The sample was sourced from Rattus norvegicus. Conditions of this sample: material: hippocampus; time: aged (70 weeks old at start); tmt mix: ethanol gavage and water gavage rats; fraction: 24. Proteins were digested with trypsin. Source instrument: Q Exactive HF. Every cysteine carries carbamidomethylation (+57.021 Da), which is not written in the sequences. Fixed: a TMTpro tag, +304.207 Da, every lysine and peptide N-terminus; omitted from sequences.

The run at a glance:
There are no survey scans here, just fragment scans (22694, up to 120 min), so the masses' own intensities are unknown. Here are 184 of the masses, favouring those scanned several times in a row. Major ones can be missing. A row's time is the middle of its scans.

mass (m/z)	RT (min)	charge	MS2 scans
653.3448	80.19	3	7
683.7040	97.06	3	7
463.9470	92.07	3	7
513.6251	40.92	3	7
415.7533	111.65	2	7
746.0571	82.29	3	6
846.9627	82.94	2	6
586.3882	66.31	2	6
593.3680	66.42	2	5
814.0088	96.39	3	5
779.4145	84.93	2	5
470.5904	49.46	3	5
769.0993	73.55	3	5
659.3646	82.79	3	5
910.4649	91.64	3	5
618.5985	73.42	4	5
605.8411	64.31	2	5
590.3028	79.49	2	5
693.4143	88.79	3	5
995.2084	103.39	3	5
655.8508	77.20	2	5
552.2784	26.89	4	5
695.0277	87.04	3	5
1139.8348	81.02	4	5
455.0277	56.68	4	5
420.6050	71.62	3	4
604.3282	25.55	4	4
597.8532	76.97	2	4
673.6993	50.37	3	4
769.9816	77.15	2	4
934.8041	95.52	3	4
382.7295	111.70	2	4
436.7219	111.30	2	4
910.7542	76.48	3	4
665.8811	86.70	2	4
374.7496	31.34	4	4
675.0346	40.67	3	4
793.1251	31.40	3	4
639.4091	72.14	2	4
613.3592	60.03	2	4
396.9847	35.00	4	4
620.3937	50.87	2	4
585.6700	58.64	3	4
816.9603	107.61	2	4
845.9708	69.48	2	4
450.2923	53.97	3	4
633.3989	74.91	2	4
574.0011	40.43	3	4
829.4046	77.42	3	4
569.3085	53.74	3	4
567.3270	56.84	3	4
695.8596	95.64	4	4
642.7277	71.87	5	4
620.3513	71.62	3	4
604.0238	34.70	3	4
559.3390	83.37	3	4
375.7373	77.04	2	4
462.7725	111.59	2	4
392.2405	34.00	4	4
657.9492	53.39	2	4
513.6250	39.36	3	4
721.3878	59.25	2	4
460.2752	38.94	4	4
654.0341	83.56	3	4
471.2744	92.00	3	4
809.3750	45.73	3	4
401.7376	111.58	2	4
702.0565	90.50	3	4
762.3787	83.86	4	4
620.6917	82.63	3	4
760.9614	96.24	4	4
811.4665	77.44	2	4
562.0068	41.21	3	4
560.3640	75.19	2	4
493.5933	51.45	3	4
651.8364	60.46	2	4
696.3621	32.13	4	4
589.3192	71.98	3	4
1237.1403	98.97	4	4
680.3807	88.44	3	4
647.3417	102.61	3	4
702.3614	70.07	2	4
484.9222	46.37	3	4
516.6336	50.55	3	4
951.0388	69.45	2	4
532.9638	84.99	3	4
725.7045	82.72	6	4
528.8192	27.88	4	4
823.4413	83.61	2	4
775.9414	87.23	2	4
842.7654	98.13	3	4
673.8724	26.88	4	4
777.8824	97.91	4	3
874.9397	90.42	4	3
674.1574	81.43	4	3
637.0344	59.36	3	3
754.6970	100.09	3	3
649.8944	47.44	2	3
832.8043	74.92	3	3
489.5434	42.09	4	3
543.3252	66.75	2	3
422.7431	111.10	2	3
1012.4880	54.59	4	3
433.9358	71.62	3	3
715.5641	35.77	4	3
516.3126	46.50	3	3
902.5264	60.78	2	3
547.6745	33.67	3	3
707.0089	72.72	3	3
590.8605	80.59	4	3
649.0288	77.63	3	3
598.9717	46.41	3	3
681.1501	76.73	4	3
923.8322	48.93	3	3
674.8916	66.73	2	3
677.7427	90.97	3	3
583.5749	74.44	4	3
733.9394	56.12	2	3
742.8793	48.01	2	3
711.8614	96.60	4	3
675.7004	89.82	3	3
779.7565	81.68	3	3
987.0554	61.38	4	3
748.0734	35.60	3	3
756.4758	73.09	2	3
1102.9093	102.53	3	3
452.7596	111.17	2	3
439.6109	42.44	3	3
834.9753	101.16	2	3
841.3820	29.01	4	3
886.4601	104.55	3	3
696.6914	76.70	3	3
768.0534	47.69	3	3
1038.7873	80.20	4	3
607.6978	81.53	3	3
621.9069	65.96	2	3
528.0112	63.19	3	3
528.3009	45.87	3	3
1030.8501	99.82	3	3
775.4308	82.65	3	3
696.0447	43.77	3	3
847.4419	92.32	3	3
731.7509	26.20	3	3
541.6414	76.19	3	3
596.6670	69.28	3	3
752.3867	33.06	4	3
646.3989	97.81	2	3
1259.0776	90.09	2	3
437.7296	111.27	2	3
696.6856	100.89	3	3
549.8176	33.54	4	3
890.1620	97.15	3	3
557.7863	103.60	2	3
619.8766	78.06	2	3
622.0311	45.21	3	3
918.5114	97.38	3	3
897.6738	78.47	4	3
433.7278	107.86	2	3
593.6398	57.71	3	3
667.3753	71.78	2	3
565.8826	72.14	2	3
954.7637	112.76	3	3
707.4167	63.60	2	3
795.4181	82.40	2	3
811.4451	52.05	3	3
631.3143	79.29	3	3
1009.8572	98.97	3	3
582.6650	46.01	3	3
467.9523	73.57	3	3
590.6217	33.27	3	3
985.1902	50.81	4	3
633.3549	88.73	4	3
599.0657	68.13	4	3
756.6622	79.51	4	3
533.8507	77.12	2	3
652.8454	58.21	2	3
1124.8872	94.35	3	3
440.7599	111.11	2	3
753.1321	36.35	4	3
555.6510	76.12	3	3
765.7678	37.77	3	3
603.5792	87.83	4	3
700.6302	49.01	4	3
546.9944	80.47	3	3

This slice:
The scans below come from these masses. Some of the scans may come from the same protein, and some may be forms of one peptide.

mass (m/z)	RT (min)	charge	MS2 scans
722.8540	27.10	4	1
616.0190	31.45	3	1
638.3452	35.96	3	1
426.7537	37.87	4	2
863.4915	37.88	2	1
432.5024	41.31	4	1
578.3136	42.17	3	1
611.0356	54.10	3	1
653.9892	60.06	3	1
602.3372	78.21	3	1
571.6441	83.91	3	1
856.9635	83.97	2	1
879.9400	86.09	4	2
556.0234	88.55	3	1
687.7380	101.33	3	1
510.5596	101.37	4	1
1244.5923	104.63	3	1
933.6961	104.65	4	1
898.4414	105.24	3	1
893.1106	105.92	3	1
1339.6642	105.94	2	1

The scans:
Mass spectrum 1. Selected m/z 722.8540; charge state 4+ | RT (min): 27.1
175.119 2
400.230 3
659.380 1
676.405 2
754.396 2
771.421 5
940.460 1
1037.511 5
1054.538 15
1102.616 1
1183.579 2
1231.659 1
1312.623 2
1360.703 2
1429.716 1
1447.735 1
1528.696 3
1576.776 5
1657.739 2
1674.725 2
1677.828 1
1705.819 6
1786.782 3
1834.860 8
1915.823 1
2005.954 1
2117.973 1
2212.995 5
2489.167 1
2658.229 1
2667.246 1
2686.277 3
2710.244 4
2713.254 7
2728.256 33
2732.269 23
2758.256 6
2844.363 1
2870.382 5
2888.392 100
Possible peptides: {"SQRPSLEEESEEEPGEGGTRPGAR": "confident, 99%"}
Identified fragments: 175.119 is y1, 400.230 is y4, 659.380 is b3-NH3, 676.405 is b3, 754.396 is y8-NH3, 771.421 is y8, 940.460 is y10-NH3, 1037.511 is y11-NH3, 1054.538 is y11, 1102.616 is b7, 1183.579 is y12, 1231.659 is b8, 1312.623 is y13, 1360.703 is b9, 1429.716 is b10-H2O, 1447.735 is b10, 1528.696 is y15, 1576.776 is b11, 1657.739 is y16, 1677.828 is a12, 1705.819 is b12, 1786.782 is y17, 1834.860 is b13, 1915.823 is y18, 2117.973 is b16, 2212.995 is y21, 2489.167 is b20, 2888.392 is p

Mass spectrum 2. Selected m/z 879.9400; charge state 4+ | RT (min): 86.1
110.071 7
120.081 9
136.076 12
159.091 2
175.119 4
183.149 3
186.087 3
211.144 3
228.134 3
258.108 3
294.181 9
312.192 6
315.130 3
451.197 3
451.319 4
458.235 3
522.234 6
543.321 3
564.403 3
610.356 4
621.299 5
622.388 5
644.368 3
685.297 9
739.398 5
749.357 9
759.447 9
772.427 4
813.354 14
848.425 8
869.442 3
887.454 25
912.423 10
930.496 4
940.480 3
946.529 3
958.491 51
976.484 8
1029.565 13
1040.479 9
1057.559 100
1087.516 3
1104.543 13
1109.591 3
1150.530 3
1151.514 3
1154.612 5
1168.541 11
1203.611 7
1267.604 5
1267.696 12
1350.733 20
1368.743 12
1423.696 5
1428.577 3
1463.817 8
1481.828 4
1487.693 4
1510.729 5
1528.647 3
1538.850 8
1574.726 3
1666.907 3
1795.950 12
Possible peptides: {"THTQDAVPLTLGQEFSGYVQQVQYAM[Oxidation]ER": "confident, 99%"}
Identified fragments: 110.071 is immonium H, 120.081 is immonium F, 136.076 is immonium Y, 175.119 is y1, 183.149 is int PL-CO, 186.087 is int GQ, 211.144 is int PL, 228.134 is int VQ, 258.108 is int QE, 294.181 is int PLT-H2O, 312.192 is int PLT, 315.130 is int QDA, 451.197 is y3, 458.235 is y4-CH4SO, 522.234 is y4, 543.321 is b2, 610.356 is int PLTLGQ, 621.299 is y5-CH4SO, 644.368 is b3, 685.297 is y5, 749.357 is y6-CH4SO, 772.427 is b4, 813.354 is y6, 848.425 is y7-CH4SO, 869.442 is b5-H2O, 887.454 is b5, 912.423 is y7, 930.496 is a6, 940.480 is b6-H2O, 958.491 is b6, 976.484 is y8-CH4SO, 1029.565 is a7, 1040.479 is y8, 1057.559 is b7, 1104.543 is y9-CH4SO, 1150.530 is y9-H2O, 1151.514 is y9-NH3, 1154.612 is b8, 1168.541 is y9, 1203.611 is y10-CH4SO, 1267.604 is y10, 1267.696 is b9, 1350.733 is b10-H2O, 1368.743 is b10, 1423.696 is y12-CH4SO, 1463.817 is b11-H2O, 1481.828 is b11, 1487.693 is y12, 1510.729 is y13-CH4SO, 1538.850 is b12, 1574.726 is y13, 1666.907 is b13, 1795.950 is b14

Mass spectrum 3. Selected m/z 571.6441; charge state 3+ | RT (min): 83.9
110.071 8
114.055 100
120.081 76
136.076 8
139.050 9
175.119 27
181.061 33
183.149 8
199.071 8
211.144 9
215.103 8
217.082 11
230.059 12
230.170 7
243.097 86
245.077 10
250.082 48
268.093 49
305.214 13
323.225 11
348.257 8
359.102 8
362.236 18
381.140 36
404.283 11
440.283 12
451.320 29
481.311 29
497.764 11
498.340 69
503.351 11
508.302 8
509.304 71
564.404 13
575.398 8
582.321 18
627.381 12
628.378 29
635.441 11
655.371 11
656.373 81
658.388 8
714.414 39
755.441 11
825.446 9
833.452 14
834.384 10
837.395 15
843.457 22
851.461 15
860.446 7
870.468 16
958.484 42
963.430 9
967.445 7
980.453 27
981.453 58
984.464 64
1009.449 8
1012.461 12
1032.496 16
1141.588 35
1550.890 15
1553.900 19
Possible peptides: {"GFFVDESEPLLR": "confident, 99%"}
Identified fragments: 120.081 is immonium F, 175.119 is y1, 305.214 is tag ion, 362.236 is b1, 481.311 is a2, 498.340 is y4, 509.304 is b2, 627.381 is y5, 628.378 is a3, 656.373 is b3, 714.414 is y6, 755.441 is b4, 825.446 is y7-H2O, 843.457 is y7, 870.468 is b5, 958.484 is y8

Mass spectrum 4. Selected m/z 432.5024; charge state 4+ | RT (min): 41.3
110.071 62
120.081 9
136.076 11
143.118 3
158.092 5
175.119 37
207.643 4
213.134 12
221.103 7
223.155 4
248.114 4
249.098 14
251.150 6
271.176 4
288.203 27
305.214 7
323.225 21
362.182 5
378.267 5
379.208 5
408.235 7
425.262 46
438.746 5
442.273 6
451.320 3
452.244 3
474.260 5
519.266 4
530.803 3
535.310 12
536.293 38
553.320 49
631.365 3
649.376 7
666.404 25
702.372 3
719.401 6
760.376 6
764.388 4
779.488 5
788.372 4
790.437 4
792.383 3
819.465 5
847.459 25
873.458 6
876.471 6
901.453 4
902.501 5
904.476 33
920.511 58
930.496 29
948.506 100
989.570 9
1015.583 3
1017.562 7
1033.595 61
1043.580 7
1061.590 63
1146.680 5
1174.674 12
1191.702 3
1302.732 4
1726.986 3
Possible peptides: {"REEAGTLLQHLR": "confident, 99%"}
Identified fragments: 110.071 is immonium H, 158.092 is y1-NH3, 175.119 is y1, 213.134 is y3++, 223.155 is int HL-CO, 251.150 is int HL, 271.176 is y2-NH3, 288.203 is y2, 305.214 is tag ion, 379.208 is int LQH, 408.235 is y3-NH3, 425.262 is y3, 535.310 is y4-H2O, 536.293 is y4-NH3, 553.320 is y4, 649.376 is y5-NH3, 666.404 is y5, 702.372 is b3-NH3, 719.401 is b3, 779.488 is y6, 790.437 is b4, 819.465 is a5, 847.459 is b5, 920.511 is a6, 930.496 is b6-H2O, 948.506 is b6, 1033.595 is a7, 1043.580 is b7-H2O, 1061.590 is b7, 1146.680 is a8, 1174.674 is b8, 1302.732 is b9, 1726.986 is p

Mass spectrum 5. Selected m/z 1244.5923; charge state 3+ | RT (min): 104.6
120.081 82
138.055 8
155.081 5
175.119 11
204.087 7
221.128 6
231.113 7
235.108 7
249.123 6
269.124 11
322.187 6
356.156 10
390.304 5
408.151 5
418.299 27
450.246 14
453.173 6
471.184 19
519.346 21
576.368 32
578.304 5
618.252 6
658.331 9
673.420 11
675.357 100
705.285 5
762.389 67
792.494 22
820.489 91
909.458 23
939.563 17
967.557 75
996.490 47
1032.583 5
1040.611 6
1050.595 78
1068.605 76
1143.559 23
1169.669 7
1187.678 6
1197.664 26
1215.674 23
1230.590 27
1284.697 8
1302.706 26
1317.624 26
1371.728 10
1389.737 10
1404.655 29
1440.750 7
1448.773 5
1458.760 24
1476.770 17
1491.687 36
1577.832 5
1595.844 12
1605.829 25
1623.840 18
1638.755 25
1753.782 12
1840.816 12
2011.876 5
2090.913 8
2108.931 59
Possible peptides: {"LTGPFFTFSSSFPGNSDFSSSSFSFSPGAGAFR": "confident, 99%"}
Identified fragments: 120.081 is immonium F, 155.081 is int GP, 175.119 is y1, 221.128 is int FT-CO, 231.113 is int FT-H2O, 235.108 is int FS, 249.123 is int FT, 269.124 is int PGN, 322.187 is y2, 356.156 is int PGNS, 390.304 is a1, 418.299 is b1, 450.246 is y4, 471.184 is int PGNSD, 519.346 is b2, 576.368 is b3, 578.304 is y6, 618.252 is int PGNSDF, 658.331 is y7-NH3, 673.420 is b4, 675.357 is y7, 762.389 is y8, 792.494 is a5, 820.489 is b5, 909.458 is y9, 939.563 is a6, 967.557 is b6, 996.490 is y10, 1040.611 is a7, 1050.595 is b7-H2O, 1068.605 is b7, 1143.559 is y11, 1187.678 is a8, 1197.664 is b8-H2O, 1215.674 is b8, 1230.590 is y12, 1284.697 is b9-H2O, 1302.706 is b9, 1317.624 is y13, 1371.728 is b10-H2O, 1389.737 is b10, 1404.655 is y14, 1448.773 is a11, 1458.760 is b11-H2O, 1476.770 is b11, 1491.687 is y15, 1595.844 is a12, 1605.829 is b12-H2O, 1623.840 is b12, 1638.755 is y16, 1753.782 is y17, 1840.816 is y18, 2011.876 is y20, 2090.913 is y21-H2O, 2108.931 is y21

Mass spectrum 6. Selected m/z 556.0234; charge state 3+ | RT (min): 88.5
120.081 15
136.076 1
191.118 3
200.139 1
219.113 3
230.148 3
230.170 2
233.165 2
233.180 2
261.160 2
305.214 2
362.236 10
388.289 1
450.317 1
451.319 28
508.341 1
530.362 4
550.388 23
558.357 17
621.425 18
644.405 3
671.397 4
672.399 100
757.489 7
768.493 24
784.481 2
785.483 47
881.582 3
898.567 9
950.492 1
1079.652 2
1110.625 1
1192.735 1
Possible peptides: {"GPVNIIFAVK": "confident, 99%"}
Identified fragments: 120.081 is immonium F, 191.118 is int FA-CO, 219.113 is int FA, 233.165 is int IF-CO, 261.160 is int IF, 305.214 is tag ion, 362.236 is b1, 451.319 is y1, 530.362 is a3, 550.388 is y2, 558.357 is b3, 621.425 is y3, 644.405 is y9-NH3++, 672.399 is b4, 757.489 is a5, 768.493 is y4, 785.483 is b5, 881.582 is y5, 898.567 is b6

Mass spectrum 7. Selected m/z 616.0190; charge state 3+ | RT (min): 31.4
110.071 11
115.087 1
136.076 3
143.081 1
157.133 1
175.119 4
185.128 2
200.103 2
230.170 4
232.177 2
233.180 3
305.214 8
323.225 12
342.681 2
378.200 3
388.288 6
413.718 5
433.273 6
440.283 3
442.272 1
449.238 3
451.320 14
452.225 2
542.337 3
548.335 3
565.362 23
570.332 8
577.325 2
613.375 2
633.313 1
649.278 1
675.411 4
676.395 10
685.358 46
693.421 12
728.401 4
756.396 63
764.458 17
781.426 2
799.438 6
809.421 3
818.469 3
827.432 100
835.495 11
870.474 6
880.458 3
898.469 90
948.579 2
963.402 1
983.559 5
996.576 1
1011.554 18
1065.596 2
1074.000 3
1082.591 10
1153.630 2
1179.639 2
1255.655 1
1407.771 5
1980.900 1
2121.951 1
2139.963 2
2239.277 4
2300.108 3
Possible peptides: {"QHDAAALAAQNK": "confident, 99%"}
Identified fragments: 110.071 is immonium H, 115.087 is int AA-CO, 143.081 is int AA, 157.133 is int AL-CO, 185.128 is int AL, 200.103 is int AQ, 305.214 is tag ion, 433.273 is b1, 451.320 is y1, 542.337 is a2, 548.335 is y2-NH3, 565.362 is y2, 570.332 is b2, 675.411 is y3-H2O, 676.395 is y3-NH3, 685.358 is b3, 693.421 is y3, 728.401 is a4, 756.396 is b4, 764.458 is y4, 799.438 is a5, 809.421 is b5-H2O, 818.469 is y5-NH3, 827.432 is b5, 835.495 is y5, 870.474 is a6, 880.458 is b6-H2O, 898.469 is b6, 948.579 is y6, 983.559 is a7, 1011.554 is b7, 1082.591 is b8, 1153.630 is b9

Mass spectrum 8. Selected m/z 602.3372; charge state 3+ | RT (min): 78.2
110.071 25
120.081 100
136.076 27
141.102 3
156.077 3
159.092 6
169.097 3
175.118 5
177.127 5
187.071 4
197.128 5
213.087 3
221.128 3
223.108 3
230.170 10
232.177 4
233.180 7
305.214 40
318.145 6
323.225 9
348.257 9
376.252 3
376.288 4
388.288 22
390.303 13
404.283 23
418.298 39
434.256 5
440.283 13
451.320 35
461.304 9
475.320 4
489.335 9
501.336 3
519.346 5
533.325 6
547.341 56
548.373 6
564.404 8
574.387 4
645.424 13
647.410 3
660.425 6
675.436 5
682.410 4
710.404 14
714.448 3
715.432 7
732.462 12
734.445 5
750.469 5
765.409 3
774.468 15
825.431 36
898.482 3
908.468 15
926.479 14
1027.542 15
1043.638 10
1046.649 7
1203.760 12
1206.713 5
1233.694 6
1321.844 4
Possible peptides: {"IEYDTFGE[Dehydrated]LK": "probable, 90%"}
Identified fragments: 120.081 is immonium F, 136.076 is immonium Y, 305.214 is tag ion, 390.303 is a1, 418.298 is b1, 451.320 is y1, 519.346 is a2, 547.341 is b2, 564.404 is y2, 675.436 is y3, 682.410 is a3, 710.404 is b3, 714.448 is y4-H2O, 715.432 is y4-NH3, 732.462 is y4, 825.431 is b4, 898.482 is a5, 908.468 is b5-H2O, 926.479 is b5

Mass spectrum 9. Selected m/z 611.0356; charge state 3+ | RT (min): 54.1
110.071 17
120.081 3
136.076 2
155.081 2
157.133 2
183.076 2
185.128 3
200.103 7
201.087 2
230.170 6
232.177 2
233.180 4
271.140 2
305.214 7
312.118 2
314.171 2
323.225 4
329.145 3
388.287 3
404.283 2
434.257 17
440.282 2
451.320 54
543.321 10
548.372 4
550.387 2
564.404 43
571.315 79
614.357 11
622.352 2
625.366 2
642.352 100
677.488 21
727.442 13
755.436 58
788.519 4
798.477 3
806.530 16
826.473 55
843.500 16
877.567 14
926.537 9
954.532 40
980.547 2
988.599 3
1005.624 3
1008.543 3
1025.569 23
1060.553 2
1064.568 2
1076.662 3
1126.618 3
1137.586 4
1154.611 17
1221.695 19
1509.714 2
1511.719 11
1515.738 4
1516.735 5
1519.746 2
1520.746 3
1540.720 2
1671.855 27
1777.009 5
Possible peptides: {"EHALAQAELLK": "confident, 99%"}
Identified fragments: 110.071 is immonium H, 157.133 is int AL-CO, 183.076 is int AE-H2O, 185.128 is int AL, 200.103 is int AQ, 201.087 is int AE, 271.140 is int AQA, 305.214 is tag ion, 314.171 is int AEL, 329.145 is int QAE, 434.257 is b1, 451.320 is y1, 543.321 is a2, 564.404 is y2, 571.315 is b2, 614.357 is a3, 642.352 is b3, 677.488 is y3, 727.442 is a4, 755.436 is b4, 788.519 is y4-H2O, 798.477 is a5, 806.530 is y4, 826.473 is b5, 877.567 is y5, 926.537 is a6, 954.532 is b6, 988.599 is y6-NH3, 1005.624 is y6, 1008.543 is b7-NH3, 1025.569 is b7, 1076.662 is y7, 1126.618 is a8, 1137.586 is b8-NH3, 1154.611 is b8

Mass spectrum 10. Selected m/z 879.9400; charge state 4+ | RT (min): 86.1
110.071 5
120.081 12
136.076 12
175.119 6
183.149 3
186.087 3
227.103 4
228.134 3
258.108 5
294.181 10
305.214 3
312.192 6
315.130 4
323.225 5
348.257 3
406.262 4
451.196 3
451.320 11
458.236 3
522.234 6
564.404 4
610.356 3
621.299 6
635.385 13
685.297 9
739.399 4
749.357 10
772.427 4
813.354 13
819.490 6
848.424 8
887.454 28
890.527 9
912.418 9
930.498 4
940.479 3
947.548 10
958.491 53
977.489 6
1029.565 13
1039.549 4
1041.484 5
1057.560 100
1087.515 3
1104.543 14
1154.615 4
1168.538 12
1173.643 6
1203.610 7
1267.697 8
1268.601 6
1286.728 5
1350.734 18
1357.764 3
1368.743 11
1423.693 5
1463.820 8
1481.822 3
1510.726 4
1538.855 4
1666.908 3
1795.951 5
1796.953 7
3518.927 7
Same precursor as scan 2 and at about the same time. The peaks in common include that scan's b14, y1, y3, y4, y5, y6, y7 and y9.
Possible peptides: {"THTQDAVPLTLGQEFSGYVQQVQYAM[Oxidation]ER": "confident, 99%"}
Identified fragments: 110.071 is immonium H, 120.081 is immonium F, 136.076 is immonium Y, 175.119 is y1, 186.087 is int GQ, 228.134 is int VQ, 258.108 is int QE, 294.181 is int PLT-H2O, 305.214 is tag ion, 312.192 is int PLT, 315.130 is int QDA, 406.262 is b1, 451.196 is y3, 458.236 is y4-CH4SO, 522.234 is y4, 610.356 is int PLTLGQ, 621.299 is y5-CH4SO, 685.297 is y5, 749.357 is y6-CH4SO, 772.427 is b4, 813.354 is y6, 848.424 is y7-CH4SO, 887.454 is b5, 912.418 is y7, 930.498 is a6, 940.479 is b6-H2O, 958.491 is b6, 1029.565 is a7, 1039.549 is b7-H2O, 1057.560 is b7, 1104.543 is y9-CH4SO, 1154.615 is b8, 1168.538 is y9, 1203.610 is y10-CH4SO, 1267.697 is b9, 1350.734 is b10-H2O, 1368.743 is b10, 1423.693 is y12-CH4SO, 1463.820 is b11-H2O, 1481.822 is b11, 1510.726 is y13-CH4SO, 1538.855 is b12, 1666.908 is b13, 1795.951 is b14, 1796.953 is b14 isotope

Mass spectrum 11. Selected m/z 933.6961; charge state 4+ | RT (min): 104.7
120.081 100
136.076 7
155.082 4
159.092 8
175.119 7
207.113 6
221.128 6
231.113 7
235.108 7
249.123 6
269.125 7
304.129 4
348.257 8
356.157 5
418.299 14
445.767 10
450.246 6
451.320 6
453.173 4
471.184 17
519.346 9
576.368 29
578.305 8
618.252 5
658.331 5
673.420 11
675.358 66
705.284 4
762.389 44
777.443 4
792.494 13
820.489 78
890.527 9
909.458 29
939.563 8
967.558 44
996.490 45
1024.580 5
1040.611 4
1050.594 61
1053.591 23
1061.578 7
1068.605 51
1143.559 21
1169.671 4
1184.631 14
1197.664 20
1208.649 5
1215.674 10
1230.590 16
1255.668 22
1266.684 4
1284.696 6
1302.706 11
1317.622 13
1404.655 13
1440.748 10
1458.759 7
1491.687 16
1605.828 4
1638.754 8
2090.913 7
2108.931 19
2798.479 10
Same neutral mass as scan 5, at another charge and at about the same time. Recurring here: scan 5's y10, y11, y12, y13, y14, y15, y16 and y21.
Possible peptides: {"LTGPFFTFSSSFPGNSDFSSSSFSFSPGAGAFR": "confident, 99%"}
Identified fragments: 120.081 is immonium F, 155.082 is int GP, 175.119 is y1, 207.113 is int FS-CO, 221.128 is int FT-CO, 231.113 is int FT-H2O, 235.108 is int FS, 249.123 is int FT, 269.125 is int PGN, 356.157 is int PGNS, 418.299 is b1, 450.246 is y4, 471.184 is int PGNSD, 519.346 is b2, 576.368 is b3, 578.305 is y6, 618.252 is int PGNSDF, 658.331 is y7-NH3, 673.420 is b4, 675.358 is y7, 762.389 is y8, 792.494 is a5, 820.489 is b5, 909.458 is y9, 939.563 is a6, 967.558 is b6, 996.490 is y10, 1040.611 is a7, 1050.594 is b7-H2O, 1068.605 is b7, 1143.559 is y11, 1197.664 is b8-H2O, 1215.674 is b8, 1230.590 is y12, 1284.696 is b9-H2O, 1302.706 is b9, 1317.622 is y13, 1404.655 is y14, 1458.759 is b11-H2O, 1491.687 is y15, 1605.828 is b12-H2O, 1638.754 is y16, 2090.913 is y21-H2O, 2108.931 is y21

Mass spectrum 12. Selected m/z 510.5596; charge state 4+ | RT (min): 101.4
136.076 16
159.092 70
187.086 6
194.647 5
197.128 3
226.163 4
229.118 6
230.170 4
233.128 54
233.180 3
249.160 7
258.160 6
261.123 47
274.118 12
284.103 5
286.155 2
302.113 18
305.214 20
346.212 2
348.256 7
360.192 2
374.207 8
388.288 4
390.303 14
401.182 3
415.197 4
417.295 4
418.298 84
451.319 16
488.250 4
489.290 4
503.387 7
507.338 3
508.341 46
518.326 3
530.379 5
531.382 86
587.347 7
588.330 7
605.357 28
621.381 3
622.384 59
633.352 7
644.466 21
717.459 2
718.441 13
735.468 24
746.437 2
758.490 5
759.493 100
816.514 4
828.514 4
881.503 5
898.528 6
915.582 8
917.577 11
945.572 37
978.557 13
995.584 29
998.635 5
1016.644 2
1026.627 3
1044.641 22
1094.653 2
Possible peptides: {"LILDWVPYINGK": "confident, 99%"}
Identified fragments: 136.076 is immonium Y, 159.092 is immonium W, 197.128 is int VP, 226.163 is y1++, 229.118 is int LD, 233.128 is int PY-CO, 258.160 is int WV-CO, 261.123 is int PY, 274.118 is int DW-CO, 286.155 is int WV, 302.113 is int DW, 305.214 is tag ion, 360.192 is int VPY, 374.207 is int PYI, 390.303 is a1, 401.182 is int DWV, 415.197 is int LDW, 418.298 is b1, 451.319 is y1, 488.250 is int PYIN, 503.387 is a2, 508.341 is y2, 531.382 is b2, 605.357 is y3-NH3, 622.384 is y3, 644.466 is b3, 717.459 is y4-H2O, 718.441 is y4-NH3, 735.468 is y4, 759.493 is b4, 881.503 is y5-NH3, 898.528 is y5, 917.577 is a5, 945.572 is b5, 978.557 is y6-NH3, 995.584 is y6, 1016.644 is a6, 1026.627 is b6-H2O, 1044.641 is b6, 1094.653 is y7

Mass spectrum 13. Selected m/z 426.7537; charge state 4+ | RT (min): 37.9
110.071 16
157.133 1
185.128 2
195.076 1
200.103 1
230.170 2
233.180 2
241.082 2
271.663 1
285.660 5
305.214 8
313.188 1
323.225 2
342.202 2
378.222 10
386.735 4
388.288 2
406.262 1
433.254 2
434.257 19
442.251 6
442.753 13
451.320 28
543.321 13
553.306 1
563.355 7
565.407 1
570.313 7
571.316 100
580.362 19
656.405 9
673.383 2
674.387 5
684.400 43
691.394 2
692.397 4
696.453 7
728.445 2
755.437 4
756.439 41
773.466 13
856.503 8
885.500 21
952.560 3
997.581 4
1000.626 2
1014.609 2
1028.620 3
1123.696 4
Possible peptides: {"EHLAQLQEK": "confident, 99%"}
Identified fragments: 110.071 is immonium H, 157.133 is int LA-CO, 185.128 is int LA, 200.103 is int AQ, 305.214 is tag ion, 313.188 is int LAQ, 378.222 is b4++, 406.262 is a1, 434.257 is b1, 442.251 is b5++, 451.320 is y1, 543.321 is a2, 553.306 is b2-H2O, 571.316 is b2, 580.362 is y2, 656.405 is a3, 684.400 is b3, 691.394 is y3-NH3, 755.437 is b4

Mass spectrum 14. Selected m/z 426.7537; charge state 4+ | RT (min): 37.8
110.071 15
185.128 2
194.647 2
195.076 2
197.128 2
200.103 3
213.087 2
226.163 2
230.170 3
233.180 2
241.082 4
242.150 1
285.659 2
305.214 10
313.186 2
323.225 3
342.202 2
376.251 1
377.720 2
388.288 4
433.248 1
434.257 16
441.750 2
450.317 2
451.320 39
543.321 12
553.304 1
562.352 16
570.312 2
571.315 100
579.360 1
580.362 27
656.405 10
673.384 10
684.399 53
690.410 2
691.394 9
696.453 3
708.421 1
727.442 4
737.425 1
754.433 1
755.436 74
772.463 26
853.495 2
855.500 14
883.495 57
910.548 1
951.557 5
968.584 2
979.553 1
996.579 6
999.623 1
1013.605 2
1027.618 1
Same precursor as scan 13 and at about the same time. Shared peaks include that scan's b1, b2, b3, b4, y1 and y2.
Possible peptides: {"EHLAQLQEK": "confident, 99%"}
Identified fragments: 110.071 is immonium H, 185.128 is int LA, 200.103 is int AQ, 226.163 is y1++, 242.150 is int QL, 305.214 is tag ion, 313.186 is int LAQ, 433.248 is b5-H2O++, 434.257 is b1, 451.320 is y1, 543.321 is a2, 553.304 is b2-H2O, 562.352 is y2-H2O, 571.315 is b2, 580.362 is y2, 656.405 is a3, 684.399 is b3, 690.410 is y3-H2O, 691.394 is y3-NH3, 708.421 is y3, 727.442 is a4, 737.425 is b4-H2O, 755.436 is b4, 855.500 is a5, 883.495 is b5, 968.584 is a6, 979.553 is b6-NH3, 996.579 is b6

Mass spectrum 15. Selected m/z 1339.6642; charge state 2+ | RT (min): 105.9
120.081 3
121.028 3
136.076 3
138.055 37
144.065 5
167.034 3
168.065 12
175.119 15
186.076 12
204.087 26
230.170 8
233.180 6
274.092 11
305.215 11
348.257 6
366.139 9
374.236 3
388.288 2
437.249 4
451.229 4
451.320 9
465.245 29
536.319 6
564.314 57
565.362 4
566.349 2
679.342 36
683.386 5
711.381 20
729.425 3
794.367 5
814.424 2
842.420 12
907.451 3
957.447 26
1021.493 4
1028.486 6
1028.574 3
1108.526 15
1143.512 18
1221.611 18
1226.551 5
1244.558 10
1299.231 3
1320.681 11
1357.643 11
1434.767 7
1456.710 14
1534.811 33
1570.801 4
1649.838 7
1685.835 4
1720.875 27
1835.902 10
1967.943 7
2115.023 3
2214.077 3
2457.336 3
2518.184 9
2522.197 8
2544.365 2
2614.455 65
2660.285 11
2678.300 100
Possible peptides: {"CVFMDADTLVLSNIDDLFER via the M+1 peak": "confident, 99%"}
Identified fragments: 120.081 is immonium F, 175.119 is y1, 305.215 is tag ion, 437.249 is a1, 451.229 is y3, 465.245 is b1, 536.319 is a2, 564.314 is b2, 679.342 is y5, 683.386 is a3, 711.381 is b3, 794.367 is y6, 814.424 is a4, 842.420 is b4, 907.451 is y7, 957.447 is b5, 1021.493 is y8, 1028.486 is b6, 1108.526 is y9, 1143.512 is b7, 1221.611 is y10, 1226.551 is b8-H2O, 1244.558 is b8, 1320.681 is y11, 1357.643 is b9, 1456.710 is b10, 1534.811 is y13, 1649.838 is y14, 1720.875 is y15, 1835.902 is y16

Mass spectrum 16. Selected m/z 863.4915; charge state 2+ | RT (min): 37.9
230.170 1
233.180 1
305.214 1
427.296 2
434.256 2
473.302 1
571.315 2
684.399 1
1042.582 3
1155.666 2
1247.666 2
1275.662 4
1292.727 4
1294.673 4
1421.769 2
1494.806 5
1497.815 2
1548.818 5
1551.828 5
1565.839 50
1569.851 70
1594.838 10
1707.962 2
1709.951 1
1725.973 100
Possible peptides: {"EHLAQLQEK and a sodium ion in place of a proton (+21.982 Da), position not fixed by the fragments": "possible, 40%"}
Identified fragments: 305.214 is tag ion, 434.256 is b1, 571.315 is b2, 684.399 is b3, 1042.582 is y6, 1155.666 is y7, 1247.666 is a8, 1275.662 is b8, 1292.727 is y8, 1725.973 is p

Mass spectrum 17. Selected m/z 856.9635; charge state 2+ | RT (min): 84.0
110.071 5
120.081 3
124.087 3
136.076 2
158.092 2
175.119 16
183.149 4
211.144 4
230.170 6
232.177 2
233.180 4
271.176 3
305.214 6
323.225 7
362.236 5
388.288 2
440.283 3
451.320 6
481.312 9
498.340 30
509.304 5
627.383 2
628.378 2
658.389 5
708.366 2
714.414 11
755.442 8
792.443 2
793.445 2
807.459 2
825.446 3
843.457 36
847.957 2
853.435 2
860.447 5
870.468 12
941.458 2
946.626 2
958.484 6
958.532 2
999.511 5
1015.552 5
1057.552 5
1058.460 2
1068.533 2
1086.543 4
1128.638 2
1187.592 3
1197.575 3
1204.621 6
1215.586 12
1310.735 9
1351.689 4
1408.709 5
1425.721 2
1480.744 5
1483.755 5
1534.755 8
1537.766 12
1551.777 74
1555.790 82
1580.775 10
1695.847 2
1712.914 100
The same neutral mass as scan 3, at another charge and at about the same time. Recurring here: scan 3's b4, b5, y1, y4, y5, y6, y7 and y8.
Possible peptides: {"GFFVDESEPLLR": "confident, 99%"}
Identified fragments: 120.081 is immonium F, 158.092 is y1-NH3, 175.119 is y1, 271.176 is y2-NH3, 305.214 is tag ion, 362.236 is b1, 481.312 is a2, 498.340 is y4, 509.304 is b2, 627.383 is y5, 628.378 is a3, 714.414 is y6, 755.442 is b4, 825.446 is y7-H2O, 843.457 is y7, 847.957 is p-H2O++, 870.468 is b5, 941.458 is y8-NH3, 958.484 is y8, 999.511 is b6, 1057.552 is y9, 1068.533 is b7-H2O, 1086.543 is b7, 1187.592 is y10-NH3, 1197.575 is b8-H2O, 1204.621 is y10, 1215.586 is b8, 1351.689 is y11, 1425.721 is b10, 1712.914 is p

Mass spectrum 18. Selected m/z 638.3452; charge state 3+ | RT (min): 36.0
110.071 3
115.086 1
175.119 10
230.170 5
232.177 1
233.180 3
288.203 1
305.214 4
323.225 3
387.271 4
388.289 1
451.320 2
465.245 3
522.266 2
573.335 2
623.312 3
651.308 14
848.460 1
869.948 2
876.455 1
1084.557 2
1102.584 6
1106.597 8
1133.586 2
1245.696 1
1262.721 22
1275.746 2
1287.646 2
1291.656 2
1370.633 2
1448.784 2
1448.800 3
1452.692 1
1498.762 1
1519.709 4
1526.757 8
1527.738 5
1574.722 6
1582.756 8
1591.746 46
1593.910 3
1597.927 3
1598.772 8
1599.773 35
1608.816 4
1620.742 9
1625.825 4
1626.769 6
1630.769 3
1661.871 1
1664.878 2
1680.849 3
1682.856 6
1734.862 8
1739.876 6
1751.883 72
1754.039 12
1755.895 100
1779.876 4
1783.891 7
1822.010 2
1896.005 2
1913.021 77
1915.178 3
Possible peptides: {"CGEPCKGEVLR": "probable, 90%"}
Identified fragments: 175.119 is y1, 288.203 is y2, 305.214 is tag ion, 387.271 is y3, 465.245 is b1, 522.266 is b2, 573.335 is y5, 623.312 is a3, 651.308 is b3, 1245.696 is y8-NH3, 1262.721 is y8, 1448.784 is y10, 1498.762 is a8, 1526.757 is b8, 1625.825 is b9, 1913.021 is p

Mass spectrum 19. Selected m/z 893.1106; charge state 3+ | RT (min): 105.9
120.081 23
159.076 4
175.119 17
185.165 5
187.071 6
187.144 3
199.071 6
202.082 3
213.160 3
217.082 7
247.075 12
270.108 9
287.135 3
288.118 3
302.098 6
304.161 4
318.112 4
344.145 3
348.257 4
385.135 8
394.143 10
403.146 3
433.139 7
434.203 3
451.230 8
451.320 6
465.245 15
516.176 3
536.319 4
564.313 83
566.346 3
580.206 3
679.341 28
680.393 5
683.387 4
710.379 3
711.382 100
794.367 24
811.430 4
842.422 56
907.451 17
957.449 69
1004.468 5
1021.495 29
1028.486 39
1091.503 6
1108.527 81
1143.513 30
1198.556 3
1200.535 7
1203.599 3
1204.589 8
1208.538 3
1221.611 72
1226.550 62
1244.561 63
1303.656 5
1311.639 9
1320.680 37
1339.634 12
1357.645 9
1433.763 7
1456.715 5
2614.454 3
Possible peptides: {"CVFMDADTLVLSNIDDLFER": "confident, 99%"}
Identified fragments: 120.081 is immonium F, 159.076 is int DA-CO, 175.119 is y1, 185.165 is int LV-CO, 187.071 is int DA, 199.071 is int DT-H2O, 202.082 is int SN, 213.160 is int LV, 217.082 is int DT, 247.075 is int MD, 270.108 is int ADT-H2O, 287.135 is y2-NH3, 288.118 is int ADT, 302.098 is int DAD, 304.161 is y2, 318.112 is int MDA, 344.145 is int IDD, 394.143 is int FMD, 403.146 is int DADT, 433.139 is int MDAD, 434.203 is y3-NH3, 451.230 is y3, 465.245 is b1, 536.319 is a2, 564.313 is b2, 679.341 is y5, 683.387 is a3, 711.382 is b3, 794.367 is y6, 842.422 is b4, 907.451 is y7, 957.449 is b5, 1004.468 is y8-NH3, 1021.495 is y8, 1028.486 is b6, 1091.503 is y9-NH3, 1108.527 is y9, 1143.513 is b7, 1203.599 is y10-H2O, 1204.589 is y10-NH3, 1221.611 is y10, 1226.550 is b8-H2O, 1244.561 is b8, 1303.656 is y11-NH3, 1320.680 is y11, 1339.634 is b9-H2O, 1357.645 is b9, 1433.763 is y12, 1456.715 is b10

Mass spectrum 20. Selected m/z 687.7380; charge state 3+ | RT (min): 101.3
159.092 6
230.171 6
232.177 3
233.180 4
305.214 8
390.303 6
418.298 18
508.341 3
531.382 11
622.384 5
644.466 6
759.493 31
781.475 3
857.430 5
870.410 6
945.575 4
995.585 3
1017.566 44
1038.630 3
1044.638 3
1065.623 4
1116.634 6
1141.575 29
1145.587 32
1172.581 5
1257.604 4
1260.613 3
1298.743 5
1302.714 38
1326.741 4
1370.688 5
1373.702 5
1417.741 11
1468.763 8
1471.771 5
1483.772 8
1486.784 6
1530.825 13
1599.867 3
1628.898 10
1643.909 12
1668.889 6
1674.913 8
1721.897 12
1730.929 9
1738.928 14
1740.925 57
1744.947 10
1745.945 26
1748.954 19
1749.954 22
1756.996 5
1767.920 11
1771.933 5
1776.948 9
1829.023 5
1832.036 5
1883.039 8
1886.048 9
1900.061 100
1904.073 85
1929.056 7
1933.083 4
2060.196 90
Possible peptides: unassigned

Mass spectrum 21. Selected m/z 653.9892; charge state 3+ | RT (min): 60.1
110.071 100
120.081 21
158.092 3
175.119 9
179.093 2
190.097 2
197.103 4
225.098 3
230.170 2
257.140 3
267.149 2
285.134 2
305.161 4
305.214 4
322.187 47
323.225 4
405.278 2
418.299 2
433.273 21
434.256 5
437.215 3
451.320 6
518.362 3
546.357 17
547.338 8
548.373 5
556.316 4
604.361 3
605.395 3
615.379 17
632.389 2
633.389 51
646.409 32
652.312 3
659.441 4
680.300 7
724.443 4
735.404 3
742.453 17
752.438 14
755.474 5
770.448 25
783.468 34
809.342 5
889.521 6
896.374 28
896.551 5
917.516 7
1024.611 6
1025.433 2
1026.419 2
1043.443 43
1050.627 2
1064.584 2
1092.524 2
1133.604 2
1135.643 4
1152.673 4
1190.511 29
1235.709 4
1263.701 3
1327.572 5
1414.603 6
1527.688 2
Possible peptides: {"QISHFFSENEDFR": "confident, 99%"}
Identified fragments: 110.071 is immonium H, 120.081 is immonium F, 158.092 is y1-NH3, 175.119 is y1, 197.103 is int SH-CO, 225.098 is int SH, 257.140 is int HF-CO, 285.134 is int HF, 305.161 is y2-NH3, 305.214 is tag ion, 322.187 is y2, 405.278 is a1, 433.273 is b1, 437.215 is y3, 518.362 is a2, 546.357 is b2, 605.395 is a3, 615.379 is b3-H2O, 633.389 is b3, 680.300 is y5, 742.453 is a4, 752.438 is b4-H2O, 770.448 is b4, 809.342 is y6, 889.521 is a5, 896.374 is y7, 917.516 is b5, 1025.433 is y8-H2O, 1026.419 is y8-NH3, 1043.443 is y8, 1064.584 is b6, 1133.604 is b7-H2O, 1190.511 is y9, 1327.572 is y10, 1414.603 is y11, 1527.688 is y12

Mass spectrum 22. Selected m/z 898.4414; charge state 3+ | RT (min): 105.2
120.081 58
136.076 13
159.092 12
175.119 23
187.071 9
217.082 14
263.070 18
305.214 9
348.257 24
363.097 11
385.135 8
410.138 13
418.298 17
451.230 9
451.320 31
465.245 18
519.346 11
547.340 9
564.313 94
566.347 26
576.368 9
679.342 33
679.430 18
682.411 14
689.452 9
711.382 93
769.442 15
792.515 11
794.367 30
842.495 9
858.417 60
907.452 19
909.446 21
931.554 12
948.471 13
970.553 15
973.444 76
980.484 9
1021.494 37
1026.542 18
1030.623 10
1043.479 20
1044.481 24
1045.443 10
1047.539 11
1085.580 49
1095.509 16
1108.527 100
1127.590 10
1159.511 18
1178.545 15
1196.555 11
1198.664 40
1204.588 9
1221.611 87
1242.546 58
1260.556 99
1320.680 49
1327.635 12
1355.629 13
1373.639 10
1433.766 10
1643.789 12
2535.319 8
Relative to scan 19, the neutral mass is about 15.99 Da heavier. Shared peaks include scan 19's y5, y6, y7, y8, y9, y10, y11 and y12. Moved by the same mass: scan 19's b4 to 858.417, b5 to 973.444, b6 to 1044.481, b7 to 1159.511, b8 to 1260.556.
Possible peptides: {"CVFM[Oxidation]DADTLVLSNIDDLFER": "confident, 99%"}
Identified fragments: 120.081 is immonium F, 175.119 is y1, 187.071 is int DA, 217.082 is int DT, 263.070 is int M[Oxidation]D, 305.214 is tag ion, 410.138 is int FM[Oxidation]D, 451.230 is y3, 465.245 is b1, 564.313 is b2, 679.342 is y5, 711.382 is b3, 794.367 is y6, 858.417 is b4, 907.452 is y7, 909.446 is y16-H2O++, 973.444 is b5, 980.484 is b6-CH4SO, 1021.494 is y8, 1044.481 is b6, 1095.509 is b7-CH4SO, 1108.527 is y9, 1159.511 is b7, 1196.555 is b8-CH4SO, 1204.588 is y10-NH3, 1221.611 is y10, 1242.546 is b8-H2O, 1260.556 is b8, 1320.680 is y11, 1355.629 is b9-H2O, 1373.639 is b9, 1433.766 is y12

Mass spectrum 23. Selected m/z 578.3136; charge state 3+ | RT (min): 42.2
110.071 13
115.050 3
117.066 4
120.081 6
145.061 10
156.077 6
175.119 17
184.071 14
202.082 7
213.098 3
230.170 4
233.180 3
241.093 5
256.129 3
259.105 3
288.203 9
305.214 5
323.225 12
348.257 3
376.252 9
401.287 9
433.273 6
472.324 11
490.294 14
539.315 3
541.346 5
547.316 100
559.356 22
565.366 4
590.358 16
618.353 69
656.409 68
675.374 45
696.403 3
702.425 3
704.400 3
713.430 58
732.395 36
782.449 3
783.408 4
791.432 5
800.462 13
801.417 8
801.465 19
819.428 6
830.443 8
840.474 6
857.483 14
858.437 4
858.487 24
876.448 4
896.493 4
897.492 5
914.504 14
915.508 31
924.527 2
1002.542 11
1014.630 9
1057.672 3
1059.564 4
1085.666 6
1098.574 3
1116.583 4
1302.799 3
Possible peptides: {"AGGGAGGSGGSGPSAILR": "confident, 99%"}
Identified fragments: 115.050 is int GG, 117.066 is int GS-CO, 145.061 is int GS, 175.119 is y1, 184.071 is int GGS-H2O, 202.082 is int GGS, 256.129 is int PSA, 259.105 is int GGSG, 288.203 is y2, 305.214 is tag ion, 348.257 is a1, 376.252 is b1, 401.287 is y3, 433.273 is b2, 472.324 is y4, 490.294 is b3, 541.346 is y5-H2O, 547.316 is b4, 559.356 is y5, 590.358 is a5, 618.353 is b5, 656.409 is y6, 675.374 is b6, 696.403 is y7-NH3, 704.400 is a7, 713.430 is y7, 732.395 is b7, 782.449 is y8-H2O, 791.432 is a8, 800.462 is y8, 801.417 is b8-H2O, 819.428 is b8, 857.483 is y9, 858.437 is b9-H2O, 876.448 is b9, 896.493 is y10-H2O, 897.492 is y10-H2O isotope, 914.504 is y10

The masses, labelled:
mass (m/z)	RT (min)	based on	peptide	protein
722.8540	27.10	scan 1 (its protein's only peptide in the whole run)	SQRPSLEEESEEEPGEGGTRPGAR	Ppp1r3e (rests on one peptide)
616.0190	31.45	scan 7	QHDAAALAAQNK	Ablim1
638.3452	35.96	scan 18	CGEPCKGEVLR	Ablim1
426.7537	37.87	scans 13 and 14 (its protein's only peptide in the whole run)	EHLAQLQEK	Phyhip (rests on one peptide)
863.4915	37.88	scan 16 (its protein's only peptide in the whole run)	EHLAQLQEK and a sodium ion in place of a proton (+21.982 Da), position not fixed by the fragments (only a guess)	Phyhip, if the peptide is right (rests on one peptide)
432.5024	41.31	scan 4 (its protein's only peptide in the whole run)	REEAGTLLQHLR	Lrrc75a (rests on one peptide)
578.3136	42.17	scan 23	AGGGAGGSGGSGPSAILR	Cacng8
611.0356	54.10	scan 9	EHALAQAELLK	Scamp1
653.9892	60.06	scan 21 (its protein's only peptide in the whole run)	QISHFFSENEDFR	Trim32 (rests on one peptide)
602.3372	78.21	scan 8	IEYDTFGE[Dehydrated]LK	Fh
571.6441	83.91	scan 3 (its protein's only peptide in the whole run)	GFFVDESEPLLR	Tnfrsf21 (rests on one peptide)
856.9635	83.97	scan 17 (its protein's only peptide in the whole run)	GFFVDESEPLLR	Tnfrsf21 (rests on one peptide)
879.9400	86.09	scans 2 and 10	THTQDAVPLTLGQEFSGYVQQVQYAM[Oxidation]ER	Fh
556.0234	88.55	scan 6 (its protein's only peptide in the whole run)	GPVNIIFAVK	KIAA1549 homolog (D3Z9D0) (rests on one peptide)
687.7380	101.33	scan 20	unassigned	-
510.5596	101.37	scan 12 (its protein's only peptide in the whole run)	LILDWVPYINGK	Uqcr11 (rests on one peptide)
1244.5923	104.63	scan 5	LTGPFFTFSSSFPGNSDFSSSSFSFSPGAGAFR	Dnajb2
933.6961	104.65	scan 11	LTGPFFTFSSSFPGNSDFSSSSFSFSPGAGAFR	Dnajb2
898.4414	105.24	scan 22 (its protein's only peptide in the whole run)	CVFM[Oxidation]DADTLVLSNIDDLFER	Gyg1 (rests on one peptide)
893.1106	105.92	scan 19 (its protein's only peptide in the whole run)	CVFMDADTLVLSNIDDLFER	Gyg1 (rests on one peptide)
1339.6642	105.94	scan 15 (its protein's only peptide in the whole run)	CVFMDADTLVLSNIDDLFER via the M+1 peak	Gyg1 (rests on one peptide)

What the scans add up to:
- Scans 2, 8 and 10: 2 peptides of Fumarate hydratase, mitochondrial (Fh, P14408). These scans cover residues 49-58 and 231-258 of its 507 residues.
- Scans 7 and 18: 2 peptides of Actin-binding LIM protein 1 (Ablim1, A0A8I6A592). These scans cover residues 39-49 and 495-506 of its 745 residues.